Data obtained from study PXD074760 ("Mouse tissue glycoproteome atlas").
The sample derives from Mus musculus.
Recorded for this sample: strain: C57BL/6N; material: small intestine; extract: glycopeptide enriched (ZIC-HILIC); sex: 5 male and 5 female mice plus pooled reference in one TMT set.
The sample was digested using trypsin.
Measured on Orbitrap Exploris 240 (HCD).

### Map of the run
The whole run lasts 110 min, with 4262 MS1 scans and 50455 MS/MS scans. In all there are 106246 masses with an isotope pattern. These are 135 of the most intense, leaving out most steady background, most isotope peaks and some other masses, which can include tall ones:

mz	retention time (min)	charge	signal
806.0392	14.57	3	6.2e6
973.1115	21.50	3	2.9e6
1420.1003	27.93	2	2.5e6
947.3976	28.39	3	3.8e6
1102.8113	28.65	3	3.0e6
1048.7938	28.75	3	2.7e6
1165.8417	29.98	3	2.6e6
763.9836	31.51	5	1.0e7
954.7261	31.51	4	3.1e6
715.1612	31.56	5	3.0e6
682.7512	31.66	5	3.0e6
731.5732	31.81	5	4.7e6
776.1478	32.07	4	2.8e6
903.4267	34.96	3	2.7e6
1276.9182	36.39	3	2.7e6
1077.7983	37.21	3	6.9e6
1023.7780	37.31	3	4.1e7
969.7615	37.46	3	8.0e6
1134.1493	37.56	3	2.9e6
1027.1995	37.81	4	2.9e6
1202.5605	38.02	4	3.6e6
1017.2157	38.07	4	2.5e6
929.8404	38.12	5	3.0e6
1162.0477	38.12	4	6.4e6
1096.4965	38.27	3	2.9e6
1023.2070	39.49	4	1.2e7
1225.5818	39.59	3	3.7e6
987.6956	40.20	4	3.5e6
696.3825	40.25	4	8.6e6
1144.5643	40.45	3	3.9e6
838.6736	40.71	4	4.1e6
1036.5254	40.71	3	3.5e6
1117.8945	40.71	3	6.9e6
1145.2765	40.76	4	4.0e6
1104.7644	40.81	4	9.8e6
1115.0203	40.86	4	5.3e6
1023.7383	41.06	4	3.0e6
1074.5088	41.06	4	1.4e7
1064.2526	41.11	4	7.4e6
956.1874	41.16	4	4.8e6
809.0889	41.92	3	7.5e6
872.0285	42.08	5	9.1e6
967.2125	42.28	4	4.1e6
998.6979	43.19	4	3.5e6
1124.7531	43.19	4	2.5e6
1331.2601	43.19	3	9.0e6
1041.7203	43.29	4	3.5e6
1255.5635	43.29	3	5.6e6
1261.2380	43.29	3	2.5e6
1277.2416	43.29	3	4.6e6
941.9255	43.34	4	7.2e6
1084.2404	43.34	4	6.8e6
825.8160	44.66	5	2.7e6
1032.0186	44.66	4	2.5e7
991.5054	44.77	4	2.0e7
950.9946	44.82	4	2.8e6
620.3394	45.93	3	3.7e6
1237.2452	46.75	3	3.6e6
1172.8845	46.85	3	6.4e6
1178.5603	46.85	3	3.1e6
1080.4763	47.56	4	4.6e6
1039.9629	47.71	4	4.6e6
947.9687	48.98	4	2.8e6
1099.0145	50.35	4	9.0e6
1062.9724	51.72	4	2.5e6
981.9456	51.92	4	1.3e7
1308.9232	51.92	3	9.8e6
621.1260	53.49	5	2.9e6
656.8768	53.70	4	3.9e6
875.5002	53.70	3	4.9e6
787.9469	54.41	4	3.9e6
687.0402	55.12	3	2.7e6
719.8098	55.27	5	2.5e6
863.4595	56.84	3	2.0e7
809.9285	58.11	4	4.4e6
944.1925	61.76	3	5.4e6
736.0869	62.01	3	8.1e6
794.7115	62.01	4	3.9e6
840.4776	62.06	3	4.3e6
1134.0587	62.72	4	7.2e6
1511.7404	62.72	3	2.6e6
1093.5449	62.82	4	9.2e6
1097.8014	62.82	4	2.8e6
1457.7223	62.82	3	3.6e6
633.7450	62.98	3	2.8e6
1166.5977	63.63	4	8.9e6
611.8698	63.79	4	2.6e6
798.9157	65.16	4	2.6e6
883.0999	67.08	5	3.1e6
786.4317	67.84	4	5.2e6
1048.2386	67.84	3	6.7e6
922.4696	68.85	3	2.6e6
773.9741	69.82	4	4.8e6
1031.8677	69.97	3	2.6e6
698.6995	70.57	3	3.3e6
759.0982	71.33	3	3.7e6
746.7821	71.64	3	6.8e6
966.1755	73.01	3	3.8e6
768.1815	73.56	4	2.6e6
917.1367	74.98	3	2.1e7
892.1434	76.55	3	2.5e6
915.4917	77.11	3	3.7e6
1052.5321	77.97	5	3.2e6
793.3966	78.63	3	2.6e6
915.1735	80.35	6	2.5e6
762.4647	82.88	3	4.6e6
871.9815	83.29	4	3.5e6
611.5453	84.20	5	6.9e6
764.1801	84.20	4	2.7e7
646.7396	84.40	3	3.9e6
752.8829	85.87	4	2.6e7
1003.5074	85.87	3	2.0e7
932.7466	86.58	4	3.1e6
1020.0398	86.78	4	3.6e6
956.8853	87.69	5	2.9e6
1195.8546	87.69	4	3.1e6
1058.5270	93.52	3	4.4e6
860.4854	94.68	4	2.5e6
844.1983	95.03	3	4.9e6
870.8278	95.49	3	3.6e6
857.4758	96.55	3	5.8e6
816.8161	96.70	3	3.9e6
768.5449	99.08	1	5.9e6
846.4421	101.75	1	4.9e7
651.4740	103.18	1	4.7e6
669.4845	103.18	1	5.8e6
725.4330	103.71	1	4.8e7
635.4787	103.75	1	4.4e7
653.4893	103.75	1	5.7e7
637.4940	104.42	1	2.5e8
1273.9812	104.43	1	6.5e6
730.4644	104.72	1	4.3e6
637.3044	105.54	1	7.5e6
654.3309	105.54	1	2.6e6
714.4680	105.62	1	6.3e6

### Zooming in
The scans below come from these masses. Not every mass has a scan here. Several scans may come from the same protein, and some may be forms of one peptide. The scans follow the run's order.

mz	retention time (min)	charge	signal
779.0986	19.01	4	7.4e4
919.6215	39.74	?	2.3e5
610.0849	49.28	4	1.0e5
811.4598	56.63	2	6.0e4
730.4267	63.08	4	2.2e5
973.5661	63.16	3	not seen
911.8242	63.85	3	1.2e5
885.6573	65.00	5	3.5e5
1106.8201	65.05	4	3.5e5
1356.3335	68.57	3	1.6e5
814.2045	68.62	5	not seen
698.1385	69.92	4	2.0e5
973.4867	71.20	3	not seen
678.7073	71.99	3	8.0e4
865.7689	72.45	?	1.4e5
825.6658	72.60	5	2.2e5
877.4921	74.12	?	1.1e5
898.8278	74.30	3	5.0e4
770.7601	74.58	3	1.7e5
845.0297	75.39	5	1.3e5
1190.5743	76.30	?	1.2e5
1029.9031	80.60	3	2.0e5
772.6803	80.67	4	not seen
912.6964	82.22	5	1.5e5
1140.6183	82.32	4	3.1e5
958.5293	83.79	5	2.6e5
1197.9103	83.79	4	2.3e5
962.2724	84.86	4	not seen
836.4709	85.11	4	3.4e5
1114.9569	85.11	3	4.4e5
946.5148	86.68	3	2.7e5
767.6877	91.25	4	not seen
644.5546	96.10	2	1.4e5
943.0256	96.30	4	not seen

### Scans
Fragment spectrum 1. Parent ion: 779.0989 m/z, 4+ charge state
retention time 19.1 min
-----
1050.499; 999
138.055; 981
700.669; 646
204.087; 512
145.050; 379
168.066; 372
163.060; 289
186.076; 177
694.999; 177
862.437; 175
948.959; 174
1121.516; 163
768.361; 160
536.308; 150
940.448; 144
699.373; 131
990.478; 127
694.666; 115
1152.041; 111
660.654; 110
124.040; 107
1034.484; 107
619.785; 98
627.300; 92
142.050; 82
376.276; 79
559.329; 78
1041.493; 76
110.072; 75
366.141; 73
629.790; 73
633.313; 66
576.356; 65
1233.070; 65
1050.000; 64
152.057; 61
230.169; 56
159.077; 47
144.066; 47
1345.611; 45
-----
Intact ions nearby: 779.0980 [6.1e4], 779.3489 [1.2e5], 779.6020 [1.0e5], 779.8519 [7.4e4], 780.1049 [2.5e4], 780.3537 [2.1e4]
Suggested sequence: [TMT6plex]-ANHSHSGDYYC[Carbamidomethyl]K[TMT6plex], glycosylated (about 1216 Da of glycan, composition uncertain)
Match probability: 0.90
Labelled peaks:
imm H 110.072
HexNAc fragment oxonium 138.055
HexNAc fragment oxonium 144.066
HexNAc-2H2O oxonium 168.066
HexNAc-H2O oxonium 186.076
HexNAc oxonium 204.087
tag ion 230.169
HexHexNAc oxonium 366.141
y_1 376.276
y_2 536.308
y_8(2+) 629.790
y_3 699.373
Y1(3+) 700.669
Y2(3+) 768.361
y_4 862.437
Y0(2+) 948.959
y_6 1034.484
Y1(2+) 1050.499
y_7 1121.516
Y2(2+) 1152.041
Y3(2+) 1233.070
y_9 1345.611

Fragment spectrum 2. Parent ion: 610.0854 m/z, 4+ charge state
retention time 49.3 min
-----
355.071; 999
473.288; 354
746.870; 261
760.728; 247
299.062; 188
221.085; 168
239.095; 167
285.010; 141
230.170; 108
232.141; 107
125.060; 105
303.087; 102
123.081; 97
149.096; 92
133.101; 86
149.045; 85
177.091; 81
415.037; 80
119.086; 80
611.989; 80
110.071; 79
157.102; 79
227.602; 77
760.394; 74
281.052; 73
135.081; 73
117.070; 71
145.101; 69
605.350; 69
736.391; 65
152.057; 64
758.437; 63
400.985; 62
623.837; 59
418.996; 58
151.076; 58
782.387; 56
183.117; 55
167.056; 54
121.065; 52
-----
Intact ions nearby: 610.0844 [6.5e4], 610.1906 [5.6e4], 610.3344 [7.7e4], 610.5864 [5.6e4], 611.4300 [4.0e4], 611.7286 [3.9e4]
Suggested sequence: [TMT6plex]-FVEGAREVEMDAVGK[TMT6plex]EGR
Match probability: 0.90
Labelled peaks:
tag ion 230.170
y_2 232.141
y_7(2+) 473.288
b_3 605.350
b_9(2+) 623.837
b_11(2+) 746.870
y_5-NH3 758.437
b_12(2+) 782.387

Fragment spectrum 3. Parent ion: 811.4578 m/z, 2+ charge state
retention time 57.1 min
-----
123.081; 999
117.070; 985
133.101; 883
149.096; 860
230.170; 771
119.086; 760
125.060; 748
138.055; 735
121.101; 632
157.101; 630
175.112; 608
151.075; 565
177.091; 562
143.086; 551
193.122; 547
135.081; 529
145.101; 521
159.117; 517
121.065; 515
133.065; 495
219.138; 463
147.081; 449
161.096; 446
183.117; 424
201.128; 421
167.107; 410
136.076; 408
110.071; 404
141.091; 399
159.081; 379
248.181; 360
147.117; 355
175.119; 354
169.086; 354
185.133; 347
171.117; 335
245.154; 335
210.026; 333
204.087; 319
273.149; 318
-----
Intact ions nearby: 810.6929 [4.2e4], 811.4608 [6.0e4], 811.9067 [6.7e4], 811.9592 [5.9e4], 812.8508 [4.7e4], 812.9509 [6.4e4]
Suggested sequence: [TMT6plex]-AFAMTNQILVER
Match probability: 0.60
Alternative assignments: another sequence or form [0.40]
Labelled peaks:
y_1 175.119
tag ion 230.170

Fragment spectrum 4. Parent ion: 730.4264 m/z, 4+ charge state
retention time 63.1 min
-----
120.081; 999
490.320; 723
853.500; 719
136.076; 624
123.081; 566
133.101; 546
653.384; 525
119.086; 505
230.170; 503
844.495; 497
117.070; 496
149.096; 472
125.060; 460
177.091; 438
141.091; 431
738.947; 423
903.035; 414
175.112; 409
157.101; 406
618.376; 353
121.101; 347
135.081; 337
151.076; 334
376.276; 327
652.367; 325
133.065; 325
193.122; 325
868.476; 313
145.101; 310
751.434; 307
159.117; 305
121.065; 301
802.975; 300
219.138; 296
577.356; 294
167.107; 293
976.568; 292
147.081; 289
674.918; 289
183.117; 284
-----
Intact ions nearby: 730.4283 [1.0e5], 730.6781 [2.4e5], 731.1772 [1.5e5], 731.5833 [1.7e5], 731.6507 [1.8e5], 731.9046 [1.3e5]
Suggested sequence: [TMT6plex]-ALYVSDK[TMT6plex]LQAGTVFVNTYNK[TMT6plex]
Match probability: 0.99
Labelled peaks:
imm F 120.081
imm Y 136.076
tag ion 230.170
y_1 376.276
y_2 490.320
b_3 577.356
b_7(2+) 618.376
y_3 653.384
b_8(2+) 674.918
b_9(2+) 738.947
b_11(2+) 802.975
b_12-H2O(2+) 844.495
b_12(2+) 853.500
y_5 868.476
b_13(2+) 903.035
b_14(2+) 976.568

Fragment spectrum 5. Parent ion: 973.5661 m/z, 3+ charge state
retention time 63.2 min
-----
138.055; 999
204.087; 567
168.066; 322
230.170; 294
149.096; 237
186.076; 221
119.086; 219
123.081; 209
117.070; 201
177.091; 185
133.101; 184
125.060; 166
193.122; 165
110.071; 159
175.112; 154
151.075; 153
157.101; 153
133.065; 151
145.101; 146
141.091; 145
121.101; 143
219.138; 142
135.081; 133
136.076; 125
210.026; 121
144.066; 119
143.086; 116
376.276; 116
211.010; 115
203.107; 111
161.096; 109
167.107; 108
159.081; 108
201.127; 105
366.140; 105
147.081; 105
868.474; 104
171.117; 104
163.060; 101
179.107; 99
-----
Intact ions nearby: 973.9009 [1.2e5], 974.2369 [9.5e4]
Suggested sequence: [TMT6plex]-ALYVSDK[TMT6plex]LQAGTVFVNTYNK[TMT6plex]
Match probability: 0.60
Alternative assignments: another sequence or form [0.40]
Labelled peaks:
imm Y 136.076
tag ion 230.170
y_1 376.276
y_5 868.474

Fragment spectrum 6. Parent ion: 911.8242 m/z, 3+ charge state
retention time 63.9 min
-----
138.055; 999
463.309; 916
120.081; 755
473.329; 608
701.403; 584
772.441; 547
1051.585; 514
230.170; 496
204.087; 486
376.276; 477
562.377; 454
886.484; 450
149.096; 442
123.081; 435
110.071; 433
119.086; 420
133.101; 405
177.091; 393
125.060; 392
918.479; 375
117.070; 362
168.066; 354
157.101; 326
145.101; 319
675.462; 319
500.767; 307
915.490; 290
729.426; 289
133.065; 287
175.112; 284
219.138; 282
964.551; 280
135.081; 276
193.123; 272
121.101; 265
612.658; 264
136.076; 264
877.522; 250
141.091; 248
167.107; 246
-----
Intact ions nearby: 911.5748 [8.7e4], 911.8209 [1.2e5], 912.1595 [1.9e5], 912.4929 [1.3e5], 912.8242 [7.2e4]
Suggested sequence: [TMT6plex]-AVATEANNSTFFSISSSDLVSK[TMT6plex]
Match probability: 0.90
Labelled peaks:
imm F 120.081
tag ion 230.170
y_1 376.276
y_2 463.309
y_3 562.377
y_4 675.462
b_5 701.403
b_6 772.441
y_6 877.522
b_7 886.484
y_7 964.551
y_8 1051.585

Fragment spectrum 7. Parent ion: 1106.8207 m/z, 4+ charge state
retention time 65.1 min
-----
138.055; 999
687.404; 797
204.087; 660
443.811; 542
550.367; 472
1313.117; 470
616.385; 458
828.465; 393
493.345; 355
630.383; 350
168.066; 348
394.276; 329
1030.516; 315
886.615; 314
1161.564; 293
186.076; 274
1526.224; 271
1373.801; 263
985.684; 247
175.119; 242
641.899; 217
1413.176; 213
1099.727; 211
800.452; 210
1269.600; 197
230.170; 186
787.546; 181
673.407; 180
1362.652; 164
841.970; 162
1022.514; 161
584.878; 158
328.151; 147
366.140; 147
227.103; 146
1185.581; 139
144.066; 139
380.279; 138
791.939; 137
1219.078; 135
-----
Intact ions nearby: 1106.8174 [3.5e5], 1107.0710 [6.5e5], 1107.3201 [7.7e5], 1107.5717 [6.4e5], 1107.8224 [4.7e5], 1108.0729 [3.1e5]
Suggested sequence: [TMT6plex]-K[TMT6plex]TVVVNC[Carbamidomethyl]NPETVSTDFDEC[Carbamidomethyl]DK[TMT6plex]LYFEELSLER
Match probability: 0.99
Labelled peaks:
y_1 175.119
int. PE 227.103
tag ion 230.170
int. PET 328.151
b_3(2+) 394.276
b_4(2+) 443.811
b_5(2+) 493.345
b_6(2+) 550.367
b_7(2+) 630.383
b_8(2+) 687.404
b_3 787.546
b_10-NH3(2+) 791.939
b_10(2+) 800.452
y_11(2+) 828.465
b_11-H2O(2+) 841.970
b_4 886.615
b_5 985.684
y_8 1022.514
y_14(2+) 1030.516
b_6 1099.727
y_16(2+) 1161.564
y_9 1185.581
y_17(2+) 1219.078
y_18(2+) 1269.600
y_19(2+) 1313.117
y_20(2+) 1362.652
b_8 1373.801
y_21(2+) 1413.176
y_23(2+) 1526.224

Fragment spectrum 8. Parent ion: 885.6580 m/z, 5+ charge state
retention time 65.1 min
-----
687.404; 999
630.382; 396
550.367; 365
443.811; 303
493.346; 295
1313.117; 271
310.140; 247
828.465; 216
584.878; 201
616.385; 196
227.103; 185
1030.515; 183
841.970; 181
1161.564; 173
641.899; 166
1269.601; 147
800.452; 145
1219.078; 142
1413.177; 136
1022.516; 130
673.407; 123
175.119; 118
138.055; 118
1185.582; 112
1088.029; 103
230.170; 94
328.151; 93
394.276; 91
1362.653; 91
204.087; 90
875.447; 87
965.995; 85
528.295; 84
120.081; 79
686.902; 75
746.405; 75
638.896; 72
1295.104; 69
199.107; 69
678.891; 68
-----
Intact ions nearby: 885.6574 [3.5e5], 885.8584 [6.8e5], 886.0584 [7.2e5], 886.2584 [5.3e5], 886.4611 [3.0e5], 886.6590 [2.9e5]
The same neutral mass as scan 7, at another charge and at about the same time. Recurring here: scan 7's y_11(2+), y_14(2+), y_16(2+), y_17(2+), y_18(2+), y_19(2+), y_20(2+) and y_21(2+).
Suggested sequence: [TMT6plex]-K[TMT6plex]TVVVNC[Carbamidomethyl]NPETVSTDFDEC[Carbamidomethyl]DK[TMT6plex]LYFEELSLER
Match probability: 0.99
Labelled peaks:
imm F 120.081
y_1 175.119
int. PE-CO 199.107
int. PE 227.103
tag ion 230.170
int. PET-H2O 310.140
int. PET 328.151
b_3(2+) 394.276
b_4(2+) 443.811
b_5(2+) 493.346
b_6(2+) 550.367
b_7(2+) 630.382
b_8-NH3(2+) 678.891
b_8(2+) 687.404
y_6 746.405
b_10(2+) 800.452
y_11(2+) 828.465
b_11-H2O(2+) 841.970
y_7 875.447
y_13(2+) 965.995
y_8 1022.516
y_14(2+) 1030.515
y_15(2+) 1088.029
y_16(2+) 1161.564
y_9 1185.582
y_17(2+) 1219.078
y_18(2+) 1269.601
y_19(2+) 1313.117
y_20(2+) 1362.653
y_21(2+) 1413.177

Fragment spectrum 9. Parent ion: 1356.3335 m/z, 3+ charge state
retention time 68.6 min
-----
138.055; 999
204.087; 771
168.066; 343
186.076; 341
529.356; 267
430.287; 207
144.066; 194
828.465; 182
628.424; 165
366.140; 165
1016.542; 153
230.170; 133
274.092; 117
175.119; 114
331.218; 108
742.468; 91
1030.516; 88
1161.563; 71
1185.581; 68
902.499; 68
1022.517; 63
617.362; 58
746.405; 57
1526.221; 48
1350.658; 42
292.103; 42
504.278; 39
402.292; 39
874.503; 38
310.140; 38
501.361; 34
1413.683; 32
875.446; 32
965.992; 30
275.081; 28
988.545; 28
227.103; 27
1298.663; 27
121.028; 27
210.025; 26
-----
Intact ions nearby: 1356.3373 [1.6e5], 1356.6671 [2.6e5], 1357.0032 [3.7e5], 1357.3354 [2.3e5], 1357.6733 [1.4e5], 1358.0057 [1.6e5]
Relative to scan 8, the neutral mass is about 357.27 Da lighter. Shared peaks include scan 8's y_6, y_7, y_8, y_9, y_11(2+), y_13(2+), y_14(2+) and y_16(2+).
Suggested sequence: [TMT6plex]-TVVVNC[Carbamidomethyl]NPETVSTDFDEC[Carbamidomethyl]DK[TMT6plex]LYFEELSLER
Match probability: 0.99
Labelled peaks:
y_1 175.119
tag ion 230.170
b_1 331.218
a_2 402.292
b_2 430.287
a_3 501.361
y_4 504.278
b_3 529.356
y_5 617.362
b_4 628.424
b_5 742.468
y_6 746.405
y_11(2+) 828.465
a_6 874.503
y_7 875.446
b_6 902.499
y_13(2+) 965.992
a_7 988.545
b_7 1016.542
y_8 1022.517
y_14(2+) 1030.516
y_16(2+) 1161.563
y_9 1185.581
y_10 1298.663
precursor-NH3(3+) 1350.658
y_23(2+) 1526.221

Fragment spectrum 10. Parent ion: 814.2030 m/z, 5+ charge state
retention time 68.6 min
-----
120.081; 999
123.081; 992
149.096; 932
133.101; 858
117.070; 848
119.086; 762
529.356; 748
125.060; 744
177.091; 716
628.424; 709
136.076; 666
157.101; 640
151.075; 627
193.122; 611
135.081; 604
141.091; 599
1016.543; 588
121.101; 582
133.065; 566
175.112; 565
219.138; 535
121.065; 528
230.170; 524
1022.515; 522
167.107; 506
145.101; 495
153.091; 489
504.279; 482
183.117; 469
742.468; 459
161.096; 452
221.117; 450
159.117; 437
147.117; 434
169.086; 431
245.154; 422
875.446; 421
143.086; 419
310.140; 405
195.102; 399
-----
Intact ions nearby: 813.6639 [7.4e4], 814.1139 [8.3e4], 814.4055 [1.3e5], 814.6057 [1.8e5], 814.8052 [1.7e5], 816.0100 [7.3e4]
The same neutral mass as scan 9, in a different charge state and at about the same time. Shared peaks include that scan's b_3, b_4, b_5, b_7, y_4, y_7 and y_8.
Suggested sequence: [TMT6plex]-TVVVNC[Carbamidomethyl]NPETVSTDFDEC[Carbamidomethyl]DK[TMT6plex]LYFEELSLER
Match probability: 0.60
Alternative assignments: another sequence or form [0.40]
Labelled peaks:
imm F 120.081
imm Y 136.076
tag ion 230.170
y_4 504.279
b_3 529.356
b_4 628.424
b_5 742.468
y_7 875.446
b_7 1016.543
y_8 1022.515

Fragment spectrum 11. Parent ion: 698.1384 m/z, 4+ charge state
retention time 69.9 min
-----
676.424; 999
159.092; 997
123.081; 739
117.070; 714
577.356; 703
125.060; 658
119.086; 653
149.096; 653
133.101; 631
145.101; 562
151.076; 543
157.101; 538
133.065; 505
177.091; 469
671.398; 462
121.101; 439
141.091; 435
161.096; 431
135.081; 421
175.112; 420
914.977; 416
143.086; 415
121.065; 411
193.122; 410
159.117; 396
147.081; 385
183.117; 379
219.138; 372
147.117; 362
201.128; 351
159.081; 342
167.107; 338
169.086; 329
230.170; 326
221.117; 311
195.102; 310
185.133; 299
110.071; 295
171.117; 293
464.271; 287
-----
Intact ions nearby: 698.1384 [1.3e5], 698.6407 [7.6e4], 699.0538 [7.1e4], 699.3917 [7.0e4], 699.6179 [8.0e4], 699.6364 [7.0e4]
Suggested sequence: [TMT6plex]-SFLVWVNEEDHLRVISMEK[TMT6plex]
Match probability: 0.90
Labelled peaks:
imm H 110.071
imm W 159.092
tag ion 230.170
b_2 464.271
b_3 577.356
y_9(2+) 671.398
b_4 676.424
y_13(2+) 914.977

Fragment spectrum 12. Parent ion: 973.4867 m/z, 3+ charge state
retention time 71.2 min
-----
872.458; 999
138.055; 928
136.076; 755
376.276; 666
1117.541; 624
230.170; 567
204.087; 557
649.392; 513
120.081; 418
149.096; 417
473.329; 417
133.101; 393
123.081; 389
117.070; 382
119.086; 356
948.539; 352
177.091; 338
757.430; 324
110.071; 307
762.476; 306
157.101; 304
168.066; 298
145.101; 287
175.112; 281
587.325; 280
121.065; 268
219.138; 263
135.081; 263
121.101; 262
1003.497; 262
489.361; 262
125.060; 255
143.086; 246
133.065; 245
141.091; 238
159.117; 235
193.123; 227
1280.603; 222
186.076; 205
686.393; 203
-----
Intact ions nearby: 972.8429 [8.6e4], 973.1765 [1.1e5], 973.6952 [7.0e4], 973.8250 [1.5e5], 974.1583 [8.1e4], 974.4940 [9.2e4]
Suggested sequence: [TMT6plex]-LEDVADMNYFSVNNEGEIC[Carbamidomethyl]IK[TMT6plex]
Match probability: 0.99
Labelled peaks:
imm F 120.081
imm Y 136.076
tag ion 230.170
y_1 376.276
y_2 489.361
b_3 587.325
y_3 649.392
b_4 686.393
b_5 757.430
y_4 762.476
b_6 872.458
y_6 948.539
b_7 1003.497
b_8 1117.541
b_9 1280.603

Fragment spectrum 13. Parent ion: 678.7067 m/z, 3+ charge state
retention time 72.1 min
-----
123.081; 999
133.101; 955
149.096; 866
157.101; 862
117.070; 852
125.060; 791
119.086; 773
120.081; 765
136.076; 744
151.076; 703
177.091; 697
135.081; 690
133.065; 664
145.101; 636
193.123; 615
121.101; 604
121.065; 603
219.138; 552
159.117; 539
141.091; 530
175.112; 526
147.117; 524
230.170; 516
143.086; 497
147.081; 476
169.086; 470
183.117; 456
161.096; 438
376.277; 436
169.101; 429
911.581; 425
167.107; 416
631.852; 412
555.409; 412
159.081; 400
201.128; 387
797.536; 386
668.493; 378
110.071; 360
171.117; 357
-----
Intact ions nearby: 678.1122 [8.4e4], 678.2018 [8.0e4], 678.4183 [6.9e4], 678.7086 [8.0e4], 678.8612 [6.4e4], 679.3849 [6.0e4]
Suggested sequence: [TMT6plex]-NNDLILYYFSDAK[TMT6plex]
Match probability: 0.60
Alternative assignments: another sequence or form [0.40]
Labelled peaks:
imm F 120.081
imm Y 136.076
tag ion 230.170
y_1 376.277

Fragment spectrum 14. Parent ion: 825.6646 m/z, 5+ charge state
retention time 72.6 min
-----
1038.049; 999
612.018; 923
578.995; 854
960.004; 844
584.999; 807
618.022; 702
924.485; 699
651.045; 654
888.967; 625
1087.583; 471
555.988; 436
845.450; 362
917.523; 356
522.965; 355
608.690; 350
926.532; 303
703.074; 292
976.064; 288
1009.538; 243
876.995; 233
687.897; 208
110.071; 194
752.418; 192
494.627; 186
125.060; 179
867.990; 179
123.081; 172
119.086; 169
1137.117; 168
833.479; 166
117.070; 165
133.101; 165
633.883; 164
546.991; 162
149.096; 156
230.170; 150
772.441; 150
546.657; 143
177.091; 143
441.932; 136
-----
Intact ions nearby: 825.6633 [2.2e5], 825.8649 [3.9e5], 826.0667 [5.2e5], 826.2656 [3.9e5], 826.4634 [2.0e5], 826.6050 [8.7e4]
Suggested sequence: [TMT6plex]-SALEAAHK[TMT6plex]GWGVSVVVGVAASGEEISTRPFQLVTGR
Match probability: 0.90
Labelled peaks:
imm H 110.071
tag ion 230.170
b_9(3+) 441.932
b_11(3+) 522.965
b_12(3+) 555.988
b_13(3+) 584.999
b_14(3+) 618.022
b_8(2+) 633.883
b_15(3+) 651.045
y_12(2+) 687.897
b_17(3+) 703.074
y_13(2+) 752.418
b_6 772.441
b_12(2+) 833.479
y_15(2+) 845.450
b_13-H2O(2+) 867.990
b_13(2+) 876.995
y_16(2+) 888.967
y_8 917.523
y_17(2+) 924.485
b_14(2+) 926.532
y_18(2+) 960.004
b_15(2+) 976.064
y_19(2+) 1009.538
y_20(2+) 1038.049
y_21(2+) 1087.583
y_22(2+) 1137.117

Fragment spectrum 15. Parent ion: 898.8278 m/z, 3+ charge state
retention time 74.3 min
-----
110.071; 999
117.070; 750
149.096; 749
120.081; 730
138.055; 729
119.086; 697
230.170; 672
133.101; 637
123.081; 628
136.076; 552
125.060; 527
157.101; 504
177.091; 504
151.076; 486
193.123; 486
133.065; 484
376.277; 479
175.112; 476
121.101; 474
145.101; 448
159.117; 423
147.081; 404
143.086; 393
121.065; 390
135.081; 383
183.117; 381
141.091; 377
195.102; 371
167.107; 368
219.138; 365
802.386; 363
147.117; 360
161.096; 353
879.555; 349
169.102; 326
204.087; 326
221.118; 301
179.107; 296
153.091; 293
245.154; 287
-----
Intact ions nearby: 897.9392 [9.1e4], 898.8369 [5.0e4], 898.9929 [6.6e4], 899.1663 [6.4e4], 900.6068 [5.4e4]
Suggested sequence: [TMT6plex]-LGLSDMNVYDHELVFGVSLK[TMT6plex]
Match probability: 0.60
Alternative assignments: another sequence or form [0.40]
Labelled peaks:
imm H 110.071
imm F 120.081
imm Y 136.076
tag ion 230.170
y_1 376.277
b_12(2+) 802.386
y_6 879.555

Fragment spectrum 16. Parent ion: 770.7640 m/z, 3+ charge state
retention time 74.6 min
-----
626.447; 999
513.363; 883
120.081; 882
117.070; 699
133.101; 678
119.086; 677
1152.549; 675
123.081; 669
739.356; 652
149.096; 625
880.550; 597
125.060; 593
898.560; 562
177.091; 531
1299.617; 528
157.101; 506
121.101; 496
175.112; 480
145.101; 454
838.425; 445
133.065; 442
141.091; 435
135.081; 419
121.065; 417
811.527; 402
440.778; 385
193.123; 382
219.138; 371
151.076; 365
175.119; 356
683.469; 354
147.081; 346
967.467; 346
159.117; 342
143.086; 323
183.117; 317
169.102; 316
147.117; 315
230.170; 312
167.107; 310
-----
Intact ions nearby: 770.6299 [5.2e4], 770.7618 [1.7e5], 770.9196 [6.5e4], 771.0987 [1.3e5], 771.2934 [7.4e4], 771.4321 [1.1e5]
Suggested sequence: [TMT6plex]-IAVIGQSLFGQEVYC[Carbamidomethyl]QLR
Match probability: 0.99
Labelled peaks:
imm F 120.081
y_1 175.119
tag ion 230.170
b_3 513.363
b_4 626.447
b_5 683.469
y_5 739.356
b_6 811.527
y_6 838.425
b_7-H2O 880.550
b_7 898.560
y_7 967.467
y_9 1152.549
y_10 1299.617

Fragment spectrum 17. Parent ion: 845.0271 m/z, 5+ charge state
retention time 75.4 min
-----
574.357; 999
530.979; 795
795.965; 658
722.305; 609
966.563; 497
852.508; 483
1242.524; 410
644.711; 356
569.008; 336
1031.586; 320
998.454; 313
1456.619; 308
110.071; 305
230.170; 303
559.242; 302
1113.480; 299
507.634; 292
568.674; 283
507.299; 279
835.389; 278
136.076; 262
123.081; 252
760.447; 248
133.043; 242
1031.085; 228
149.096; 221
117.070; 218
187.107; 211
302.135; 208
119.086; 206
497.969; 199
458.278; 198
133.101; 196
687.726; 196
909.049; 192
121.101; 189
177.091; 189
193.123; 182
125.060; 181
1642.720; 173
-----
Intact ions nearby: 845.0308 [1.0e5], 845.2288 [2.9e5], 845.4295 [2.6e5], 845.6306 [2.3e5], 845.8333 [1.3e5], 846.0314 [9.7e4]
Suggested sequence: [TMT6plex]-LFYHK[TMT6plex]PQFAILDEC[Carbamidomethyl]TSAVSVDVEDYIYSHC[Carbamidomethyl]R
Match probability: 0.99
Labelled peaks:
imm H 110.071
imm C(cam) 133.043
imm Y 136.076
int. VS 187.107
tag ion 230.170
int. SVD 302.135
b_7(3+) 458.278
b_8(3+) 507.299
b_8(3+) 13C 507.634
b_9(3+) 530.979
y_4 559.242
b_10(3+) 568.674
b_10(3+) 13C 569.008
b_5(2+) 574.357
b_12(3+) 644.711
b_13(3+) 687.726
y_5 722.305
b_8(2+) 760.447
b_9(2+) 795.965
y_6 835.389
b_10(2+) 852.508
b_11(2+) 909.049
b_12(2+) 966.563
y_7 998.454
b_13(2+) 1031.085
b_13(2+) 13C 1031.586
y_8 1113.480
y_9 1242.524
y_11 1456.619
y_13 1642.720

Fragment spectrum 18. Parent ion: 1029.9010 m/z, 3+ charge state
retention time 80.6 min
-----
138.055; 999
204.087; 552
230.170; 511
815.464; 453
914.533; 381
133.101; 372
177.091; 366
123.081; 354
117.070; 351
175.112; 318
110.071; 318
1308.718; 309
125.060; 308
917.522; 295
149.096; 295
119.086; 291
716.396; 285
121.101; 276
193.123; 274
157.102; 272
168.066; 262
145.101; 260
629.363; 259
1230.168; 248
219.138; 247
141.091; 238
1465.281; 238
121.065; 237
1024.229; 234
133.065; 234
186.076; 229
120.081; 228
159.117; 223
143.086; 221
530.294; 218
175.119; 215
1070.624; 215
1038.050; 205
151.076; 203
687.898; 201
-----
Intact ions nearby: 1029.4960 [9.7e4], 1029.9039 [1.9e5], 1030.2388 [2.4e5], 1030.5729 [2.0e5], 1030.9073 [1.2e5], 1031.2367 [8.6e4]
Compared with scan 14, this peptide measures about 1036.61 Da lighter. The peaks in common include scan 14's y_8, y_12(2+) and y_20(2+).
Suggested sequence: [TMT6plex]-GWGVSVVVGVAASGEEISTRPFQLVTGR
Match probability: 0.90
Labelled peaks:
imm F 120.081
y_1 175.119
tag ion 230.170
b_3 530.294
b_4 629.363
y_12(2+) 687.898
b_5 716.396
b_6 815.464
b_7 914.533
y_8 917.522
precursor-NH3(3+) 1024.229
y_20(2+) 1038.050
b_9 1070.624
y_24(2+) 1230.168

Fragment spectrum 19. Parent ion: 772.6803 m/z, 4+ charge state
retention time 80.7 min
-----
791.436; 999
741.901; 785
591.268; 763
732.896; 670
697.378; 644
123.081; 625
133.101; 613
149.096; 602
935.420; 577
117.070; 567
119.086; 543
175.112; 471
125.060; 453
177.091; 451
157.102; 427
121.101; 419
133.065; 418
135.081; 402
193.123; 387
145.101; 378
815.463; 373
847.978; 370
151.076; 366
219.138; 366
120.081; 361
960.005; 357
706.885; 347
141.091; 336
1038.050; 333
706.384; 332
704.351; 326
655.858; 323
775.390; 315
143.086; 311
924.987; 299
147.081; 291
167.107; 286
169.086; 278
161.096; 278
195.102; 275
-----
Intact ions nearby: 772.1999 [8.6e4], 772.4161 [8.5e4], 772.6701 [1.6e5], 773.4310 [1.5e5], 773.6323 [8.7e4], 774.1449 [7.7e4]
Suggested sequence: [TMT6plex]-GWGVSVVVGVAASGEEISTRPFQLVTGR
Match probability: 0.60
Alternative assignments: another sequence or form [0.40]
Labelled peaks:
imm F 120.081
y_23(3+) 791.436
b_6 815.463
y_18(2+) 960.005
y_20(2+) 1038.050
Likely interfering peptide: [TMT6plex]-IVGC[Carbamidomethyl]THITAQTAVLIETLC[Carbamidomethyl]ALGAQC[Carbamidomethyl]R (4+, m/z 772.16): y_5 591.268, y_6 704.351, y_7 775.390, y_8 935.420

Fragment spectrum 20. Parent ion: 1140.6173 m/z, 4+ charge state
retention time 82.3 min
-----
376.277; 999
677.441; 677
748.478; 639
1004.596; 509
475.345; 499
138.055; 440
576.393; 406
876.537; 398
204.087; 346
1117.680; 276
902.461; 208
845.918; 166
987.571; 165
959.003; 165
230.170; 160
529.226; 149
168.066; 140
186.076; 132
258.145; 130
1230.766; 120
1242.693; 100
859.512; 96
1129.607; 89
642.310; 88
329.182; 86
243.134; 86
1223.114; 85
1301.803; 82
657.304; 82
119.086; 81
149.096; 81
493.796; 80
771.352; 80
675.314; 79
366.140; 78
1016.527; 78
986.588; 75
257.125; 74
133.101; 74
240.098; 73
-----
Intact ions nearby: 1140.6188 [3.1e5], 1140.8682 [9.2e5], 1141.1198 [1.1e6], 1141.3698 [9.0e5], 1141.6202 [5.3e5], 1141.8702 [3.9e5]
Suggested sequence: TGVAC[Carbamidomethyl]SVSQAQK[TMT6plex]DELILEGNDIELVSNSAALIQQATTVK[TMT6plex]
Match probability: 0.90
Labelled peaks:
tag ion 230.170
int. EL 243.134
int. QQ 257.125
b_3 258.145
b_4 329.182
y_1 376.277
y_2 475.345
y_7-H2O(2+) 493.796
y_3 576.393
b_7-H2O 657.304
b_7 675.314
y_4 677.441
y_5 748.478
b_14(2+) 845.918
y_6-NH3 859.512
y_6 876.537
b_15(2+) 902.461
b_16(2+) 959.003
y_7-H2O 986.588
y_7-NH3 987.571
y_7 1004.596
y_8 1117.680
b_21(2+) 1223.114
y_9 1230.766
y_10 1301.803

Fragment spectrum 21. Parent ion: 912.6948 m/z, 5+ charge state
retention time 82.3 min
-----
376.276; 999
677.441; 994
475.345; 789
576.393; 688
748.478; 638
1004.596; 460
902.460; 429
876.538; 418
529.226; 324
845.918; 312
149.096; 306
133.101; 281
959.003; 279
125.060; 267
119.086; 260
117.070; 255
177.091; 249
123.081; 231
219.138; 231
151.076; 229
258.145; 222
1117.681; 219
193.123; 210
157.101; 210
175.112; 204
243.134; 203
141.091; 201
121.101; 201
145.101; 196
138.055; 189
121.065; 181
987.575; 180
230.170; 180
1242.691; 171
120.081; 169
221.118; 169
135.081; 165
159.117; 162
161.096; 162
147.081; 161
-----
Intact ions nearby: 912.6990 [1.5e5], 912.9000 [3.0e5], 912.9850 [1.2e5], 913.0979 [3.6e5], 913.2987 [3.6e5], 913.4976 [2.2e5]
Same neutral mass as scan 20, at another charge and at about the same time. The peaks in common include scan 20's y_1, y_2, y_3, y_4, y_5, y_6, y_7 and y_8.
Suggested sequence: TGVAC[Carbamidomethyl]SVSQAQK[TMT6plex]DELILEGNDIELVSNSAALIQQATTVK[TMT6plex]
Match probability: 0.90
Labelled peaks:
tag ion 230.170
int. EL 243.134
b_3 258.145
y_1 376.276
y_2 475.345
y_3 576.393
y_4 677.441
y_5 748.478
b_14(2+) 845.918
y_6 876.538
b_15(2+) 902.460
b_16(2+) 959.003
y_7-NH3 987.575
y_7 1004.596
y_8 1117.681

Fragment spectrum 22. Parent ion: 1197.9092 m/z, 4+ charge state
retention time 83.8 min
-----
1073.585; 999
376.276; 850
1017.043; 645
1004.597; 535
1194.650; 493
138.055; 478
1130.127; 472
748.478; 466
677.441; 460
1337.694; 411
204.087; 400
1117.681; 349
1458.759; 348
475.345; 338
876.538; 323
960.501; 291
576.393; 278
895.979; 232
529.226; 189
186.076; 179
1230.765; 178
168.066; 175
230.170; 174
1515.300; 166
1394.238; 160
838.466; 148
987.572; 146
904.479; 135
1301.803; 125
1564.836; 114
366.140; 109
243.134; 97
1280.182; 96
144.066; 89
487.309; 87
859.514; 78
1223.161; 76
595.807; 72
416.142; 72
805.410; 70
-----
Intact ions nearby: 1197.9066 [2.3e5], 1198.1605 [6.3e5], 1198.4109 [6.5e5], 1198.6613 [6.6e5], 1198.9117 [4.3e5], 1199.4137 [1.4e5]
Relative to scan 20, the neutral mass is about 229.17 Da heavier. Shared peaks include scan 20's y_3, y_4, y_5, y_6, y_7, y_8, y_9 and y_10. Moved by the same mass, divided by the ion's charge: that scan's b_3 to 487.309, b_7 to 904.479, b_14(2+) to 960.501, b_15(2+) to 1017.043, b_16(2+) to 1073.585.
Suggested sequence: [TMT6plex]-TGVAC[Carbamidomethyl]SVSQAQK[TMT6plex]DELILEGNDIELVSNSAALIQQATTVK[TMT6plex]
Match probability: 0.99
Labelled peaks:
tag ion 230.170
int. EL 243.134
y_1 376.276
int. EGND 416.142
y_2 475.345
b_3 487.309
y_3 576.393
y_4 677.441
y_5 748.478
b_6 805.410
b_12(2+) 838.466
y_6-NH3 859.514
y_6 876.538
b_13(2+) 895.979
b_7 904.479
b_14(2+) 960.501
y_7-NH3 987.572
y_7 1004.597
b_15(2+) 1017.043
b_16(2+) 1073.585
y_8 1117.681
b_17(2+) 1130.127
b_18(2+) 1194.650
b_19(2+) 1223.161
y_9 1230.765
b_20(2+) 1280.182
y_10 1301.803
b_21(2+) 1337.694
b_22(2+) 1394.238
b_23(2+) 1458.759
b_24(2+) 1515.300
b_25(2+) 1564.836

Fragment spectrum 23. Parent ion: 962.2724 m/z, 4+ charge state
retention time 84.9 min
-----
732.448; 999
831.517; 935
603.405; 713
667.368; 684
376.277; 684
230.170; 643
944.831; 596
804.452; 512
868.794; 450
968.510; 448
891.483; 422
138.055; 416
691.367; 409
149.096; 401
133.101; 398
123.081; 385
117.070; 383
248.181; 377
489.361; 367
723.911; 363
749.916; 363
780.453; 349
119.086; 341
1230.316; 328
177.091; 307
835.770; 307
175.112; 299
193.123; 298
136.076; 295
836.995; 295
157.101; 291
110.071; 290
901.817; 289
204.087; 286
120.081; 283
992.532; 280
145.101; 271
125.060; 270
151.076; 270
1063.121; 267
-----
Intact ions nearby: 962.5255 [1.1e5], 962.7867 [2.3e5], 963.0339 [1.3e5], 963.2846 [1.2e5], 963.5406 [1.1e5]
Suggested sequence: [TMT6plex]-GAFQK[TMT6plex]NNDLILYYFSDAK[TMT6plex]TLYENFQR
Match probability: 0.60
Alternative assignments: another sequence or form [0.40]
Labelled peaks:
imm F 120.081
imm Y 136.076
tag ion 230.170
b_8(2+) 667.368
b_9(2+) 723.911
y_10(2+) 749.916
b_10(2+) 780.453
b_11(2+) 836.995

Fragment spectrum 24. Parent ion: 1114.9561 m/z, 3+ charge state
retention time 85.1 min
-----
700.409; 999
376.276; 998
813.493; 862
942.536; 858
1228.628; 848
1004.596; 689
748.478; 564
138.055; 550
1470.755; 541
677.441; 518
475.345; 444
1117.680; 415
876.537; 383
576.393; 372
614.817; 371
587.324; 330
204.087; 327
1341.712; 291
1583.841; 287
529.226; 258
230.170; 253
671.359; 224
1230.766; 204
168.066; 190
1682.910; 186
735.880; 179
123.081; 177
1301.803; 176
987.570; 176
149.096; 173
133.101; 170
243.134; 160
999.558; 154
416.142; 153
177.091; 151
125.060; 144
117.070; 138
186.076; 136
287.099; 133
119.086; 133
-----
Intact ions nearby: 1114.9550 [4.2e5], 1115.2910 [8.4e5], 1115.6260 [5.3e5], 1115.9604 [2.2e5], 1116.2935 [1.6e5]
Relative to scan 21, this peptide measures about 1216.59 Da lighter. The peaks in common include that scan's y_1, y_2, y_3, y_4, y_5, y_6, y_7 and y_8.
Suggested sequence: [TMT6plex]-DELILEGNDIELVSNSAALIQQATTVK[TMT6plex]
Match probability: 0.99
Labelled peaks:
tag ion 230.170
int. EL 243.134
int. GND 287.099
y_1 376.276
int. EGND 416.142
y_2 475.345
y_3 576.393
b_3 587.324
y_4 677.441
b_4 700.409
y_5 748.478
b_5 813.493
y_6 876.537
b_6 942.536
y_7-NH3 987.570
b_7 999.558
y_7 1004.596
y_8 1117.680
b_9 1228.628
y_9 1230.766
y_10 1301.803
b_10 1341.712
b_11 1470.755
b_12 1583.841
b_13 1682.910

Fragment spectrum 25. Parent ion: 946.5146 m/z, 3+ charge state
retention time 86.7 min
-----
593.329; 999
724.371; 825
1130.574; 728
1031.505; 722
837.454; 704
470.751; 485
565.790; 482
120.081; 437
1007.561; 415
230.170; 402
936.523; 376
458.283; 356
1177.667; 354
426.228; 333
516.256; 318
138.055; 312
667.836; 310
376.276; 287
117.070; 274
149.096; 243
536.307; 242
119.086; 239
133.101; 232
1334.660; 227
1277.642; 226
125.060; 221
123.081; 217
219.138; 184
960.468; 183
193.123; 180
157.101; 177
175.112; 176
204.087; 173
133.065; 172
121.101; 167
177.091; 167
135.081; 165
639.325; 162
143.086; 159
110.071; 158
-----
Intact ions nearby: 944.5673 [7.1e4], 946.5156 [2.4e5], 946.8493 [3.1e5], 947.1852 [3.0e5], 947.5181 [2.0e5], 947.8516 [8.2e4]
Suggested sequence: [TMT6plex]-VEPGSTC[Carbamidomethyl]AVFGLGGVGLAVIMGC[Carbamidomethyl]K[TMT6plex]
Match probability: 0.99
Labelled peaks:
imm F 120.081
tag ion 230.170
y_1 376.276
b_2 458.283
y_2 536.307
y_3 593.329
y_4 724.371
y_5 837.454
y_6 936.523
b_7 960.468
y_7 1007.561
b_8 1031.505
b_9 1130.574
y_9 1177.667
b_10 1277.642
b_11 1334.660

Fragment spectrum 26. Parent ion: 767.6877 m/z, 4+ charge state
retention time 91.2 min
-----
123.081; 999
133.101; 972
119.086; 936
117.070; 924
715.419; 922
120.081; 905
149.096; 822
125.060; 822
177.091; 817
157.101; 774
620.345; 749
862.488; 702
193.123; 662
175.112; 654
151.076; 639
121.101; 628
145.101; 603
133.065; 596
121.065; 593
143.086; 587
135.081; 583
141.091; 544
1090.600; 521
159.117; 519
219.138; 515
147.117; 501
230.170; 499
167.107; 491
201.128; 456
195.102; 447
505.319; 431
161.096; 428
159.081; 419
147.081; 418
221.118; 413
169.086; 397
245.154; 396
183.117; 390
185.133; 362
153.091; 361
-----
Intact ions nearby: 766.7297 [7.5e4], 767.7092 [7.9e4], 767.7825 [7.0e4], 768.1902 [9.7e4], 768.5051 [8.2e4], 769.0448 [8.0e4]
Suggested sequence: [TMT6plex]-TLGVDFIDVATK[TMT6plex]VMIGESIDEK[TMT6plex]
Match probability: 0.60
Alternative assignments: another sequence or form [0.40]
Labelled peaks:
imm F 120.081
tag ion 230.170
y_2 505.319
y_3 620.345
b_5 715.419
b_6 862.488
b_8 1090.600

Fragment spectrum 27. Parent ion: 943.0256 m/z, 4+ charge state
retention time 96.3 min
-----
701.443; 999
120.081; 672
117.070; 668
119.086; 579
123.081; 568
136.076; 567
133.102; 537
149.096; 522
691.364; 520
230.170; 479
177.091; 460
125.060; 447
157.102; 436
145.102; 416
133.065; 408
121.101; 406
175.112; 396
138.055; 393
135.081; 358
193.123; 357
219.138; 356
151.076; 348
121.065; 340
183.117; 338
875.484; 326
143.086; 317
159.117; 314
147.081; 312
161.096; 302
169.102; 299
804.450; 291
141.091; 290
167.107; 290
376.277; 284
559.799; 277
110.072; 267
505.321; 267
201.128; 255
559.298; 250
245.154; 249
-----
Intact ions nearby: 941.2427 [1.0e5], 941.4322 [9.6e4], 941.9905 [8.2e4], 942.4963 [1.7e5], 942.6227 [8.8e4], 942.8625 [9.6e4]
Suggested sequence: [TMT6plex]-ISRMTQGDLVVSM[Oxidation]DQLLTK[TMT6plex]PHLGTC[Carbamidomethyl]HK[TMT6plex]
Match probability: 0.40
Alternative assignments: another sequence or form [0.60]
Labelled peaks:
imm H 110.072
tag ion 230.170
y_1 376.277
b_8(2+) 559.799

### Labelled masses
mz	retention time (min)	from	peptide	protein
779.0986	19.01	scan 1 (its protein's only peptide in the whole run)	[TMT6plex]-ANHSHSGDYYC[Carbamidomethyl]K[TMT6plex] plus an N-glycan near 1216 Da; its composition is open	Fcgr2 (or a close relative) (rests on one peptide)
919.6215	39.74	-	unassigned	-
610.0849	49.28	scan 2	[TMT6plex]-FVEGAREVEMDAVGK[TMT6plex]EGR	Cps1
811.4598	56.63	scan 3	[TMT6plex]-AFAMTNQILVER (uncertain)	Cps1, if the peptide is right
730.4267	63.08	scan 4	[TMT6plex]-ALYVSDK[TMT6plex]LQAGTVFVNTYNK[TMT6plex]	Aldh1l1
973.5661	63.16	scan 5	[TMT6plex]-ALYVSDK[TMT6plex]LQAGTVFVNTYNK[TMT6plex] (uncertain)	Aldh1l1, if the peptide is right
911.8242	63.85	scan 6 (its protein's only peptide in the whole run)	[TMT6plex]-AVATEANNSTFFSISSSDLVSK[TMT6plex]	Vps4b (rests on one peptide)
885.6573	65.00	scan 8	[TMT6plex]-K[TMT6plex]TVVVNC[Carbamidomethyl]NPETVSTDFDEC[Carbamidomethyl]DK[TMT6plex]LYFEELSLER	Cps1
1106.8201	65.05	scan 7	[TMT6plex]-K[TMT6plex]TVVVNC[Carbamidomethyl]NPETVSTDFDEC[Carbamidomethyl]DK[TMT6plex]LYFEELSLER	Cps1
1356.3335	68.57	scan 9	[TMT6plex]-TVVVNC[Carbamidomethyl]NPETVSTDFDEC[Carbamidomethyl]DK[TMT6plex]LYFEELSLER	Cps1
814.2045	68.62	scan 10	[TMT6plex]-TVVVNC[Carbamidomethyl]NPETVSTDFDEC[Carbamidomethyl]DK[TMT6plex]LYFEELSLER (uncertain)	Cps1, if the peptide is right
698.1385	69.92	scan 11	[TMT6plex]-SFLVWVNEEDHLRVISMEK[TMT6plex]	Ckm
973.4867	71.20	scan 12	[TMT6plex]-LEDVADMNYFSVNNEGEIC[Carbamidomethyl]IK[TMT6plex]	Acsl5
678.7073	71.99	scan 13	[TMT6plex]-NNDLILYYFSDAK[TMT6plex] (uncertain)	Acsl5, if the peptide is right
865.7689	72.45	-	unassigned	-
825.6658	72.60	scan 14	[TMT6plex]-SALEAAHK[TMT6plex]GWGVSVVVGVAASGEEISTRPFQLVTGR	Adh5
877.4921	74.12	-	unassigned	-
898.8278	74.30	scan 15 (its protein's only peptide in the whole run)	[TMT6plex]-LGLSDMNVYDHELVFGVSLK[TMT6plex] (uncertain)	Blmh, if the peptide is right (rests on one peptide)
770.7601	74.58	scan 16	[TMT6plex]-IAVIGQSLFGQEVYC[Carbamidomethyl]QLR	Aldh1l1
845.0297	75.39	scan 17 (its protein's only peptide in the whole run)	[TMT6plex]-LFYHK[TMT6plex]PQFAILDEC[Carbamidomethyl]TSAVSVDVEDYIYSHC[Carbamidomethyl]R	Abcd3 (rests on one peptide)
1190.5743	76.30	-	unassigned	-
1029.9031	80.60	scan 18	[TMT6plex]-GWGVSVVVGVAASGEEISTRPFQLVTGR	Adh5
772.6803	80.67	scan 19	[TMT6plex]-GWGVSVVVGVAASGEEISTRPFQLVTGR (uncertain)	Adh5, if the peptide is right
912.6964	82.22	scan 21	TGVAC[Carbamidomethyl]SVSQAQK[TMT6plex]DELILEGNDIELVSNSAALIQQATTVK[TMT6plex]	Rpl9
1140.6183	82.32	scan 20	TGVAC[Carbamidomethyl]SVSQAQK[TMT6plex]DELILEGNDIELVSNSAALIQQATTVK[TMT6plex]	Rpl9
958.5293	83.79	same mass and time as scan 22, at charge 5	[TMT6plex]-TGVAC[Carbamidomethyl]SVSQAQK[TMT6plex]DELILEGNDIELVSNSAALIQQATTVK[TMT6plex]	Rpl9
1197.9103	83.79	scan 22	[TMT6plex]-TGVAC[Carbamidomethyl]SVSQAQK[TMT6plex]DELILEGNDIELVSNSAALIQQATTVK[TMT6plex]	Rpl9
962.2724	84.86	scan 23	[TMT6plex]-GAFQK[TMT6plex]NNDLILYYFSDAK[TMT6plex]TLYENFQR (uncertain)	Acsl5, if the peptide is right
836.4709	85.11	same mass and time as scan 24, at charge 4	[TMT6plex]-DELILEGNDIELVSNSAALIQQATTVK[TMT6plex]	Rpl9
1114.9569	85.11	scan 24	[TMT6plex]-DELILEGNDIELVSNSAALIQQATTVK[TMT6plex]	Rpl9
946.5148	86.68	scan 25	[TMT6plex]-VEPGSTC[Carbamidomethyl]AVFGLGGVGLAVIMGC[Carbamidomethyl]K[TMT6plex]	Adh5
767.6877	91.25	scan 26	[TMT6plex]-TLGVDFIDVATK[TMT6plex]VMIGESIDEK[TMT6plex] (uncertain)	Cps1, if the peptide is right
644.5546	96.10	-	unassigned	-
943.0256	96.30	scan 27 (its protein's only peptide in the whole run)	[TMT6plex]-ISRMTQGDLVVSM[Oxidation]DQLLTK[TMT6plex]PHLGTC[Carbamidomethyl]HK[TMT6plex] (only a guess)	Pikfyve, if the peptide is right (rests on one peptide)

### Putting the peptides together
- Scans 2, 7, 8 and 9: 3 peptides of Carbamoyl-phosphate synthase [ammonia], mitochondrial (Cps1, Q8C196). These scans cover residues 1009-1039 and 1169-1186 of its 1500 residues. Scans 3, 10 and 26 may belong here too.
- Scans 4 and 16: 2 peptides of Cytosolic 10-formyltetrahydrofolate dehydrogenase (Aldh1l1, Q8R0Y6). These scans cover residues 3-20 and 846-865 of its 902 residues. Scan 5 may belong here too.
- Scans 14, 18 and 25: 3 peptides of Alcohol dehydrogenase class-3 (Adh5, P28474). These scans cover residues 189-212 and 277-312 of its 374 residues. Scan 19 may belong here too.
- Scans 20, 21, 22 and 24: 2 peptides of Large ribosomal subunit protein uL6 (Rpl9, P51410). These scans cover residues 130-168 of its 192 residues.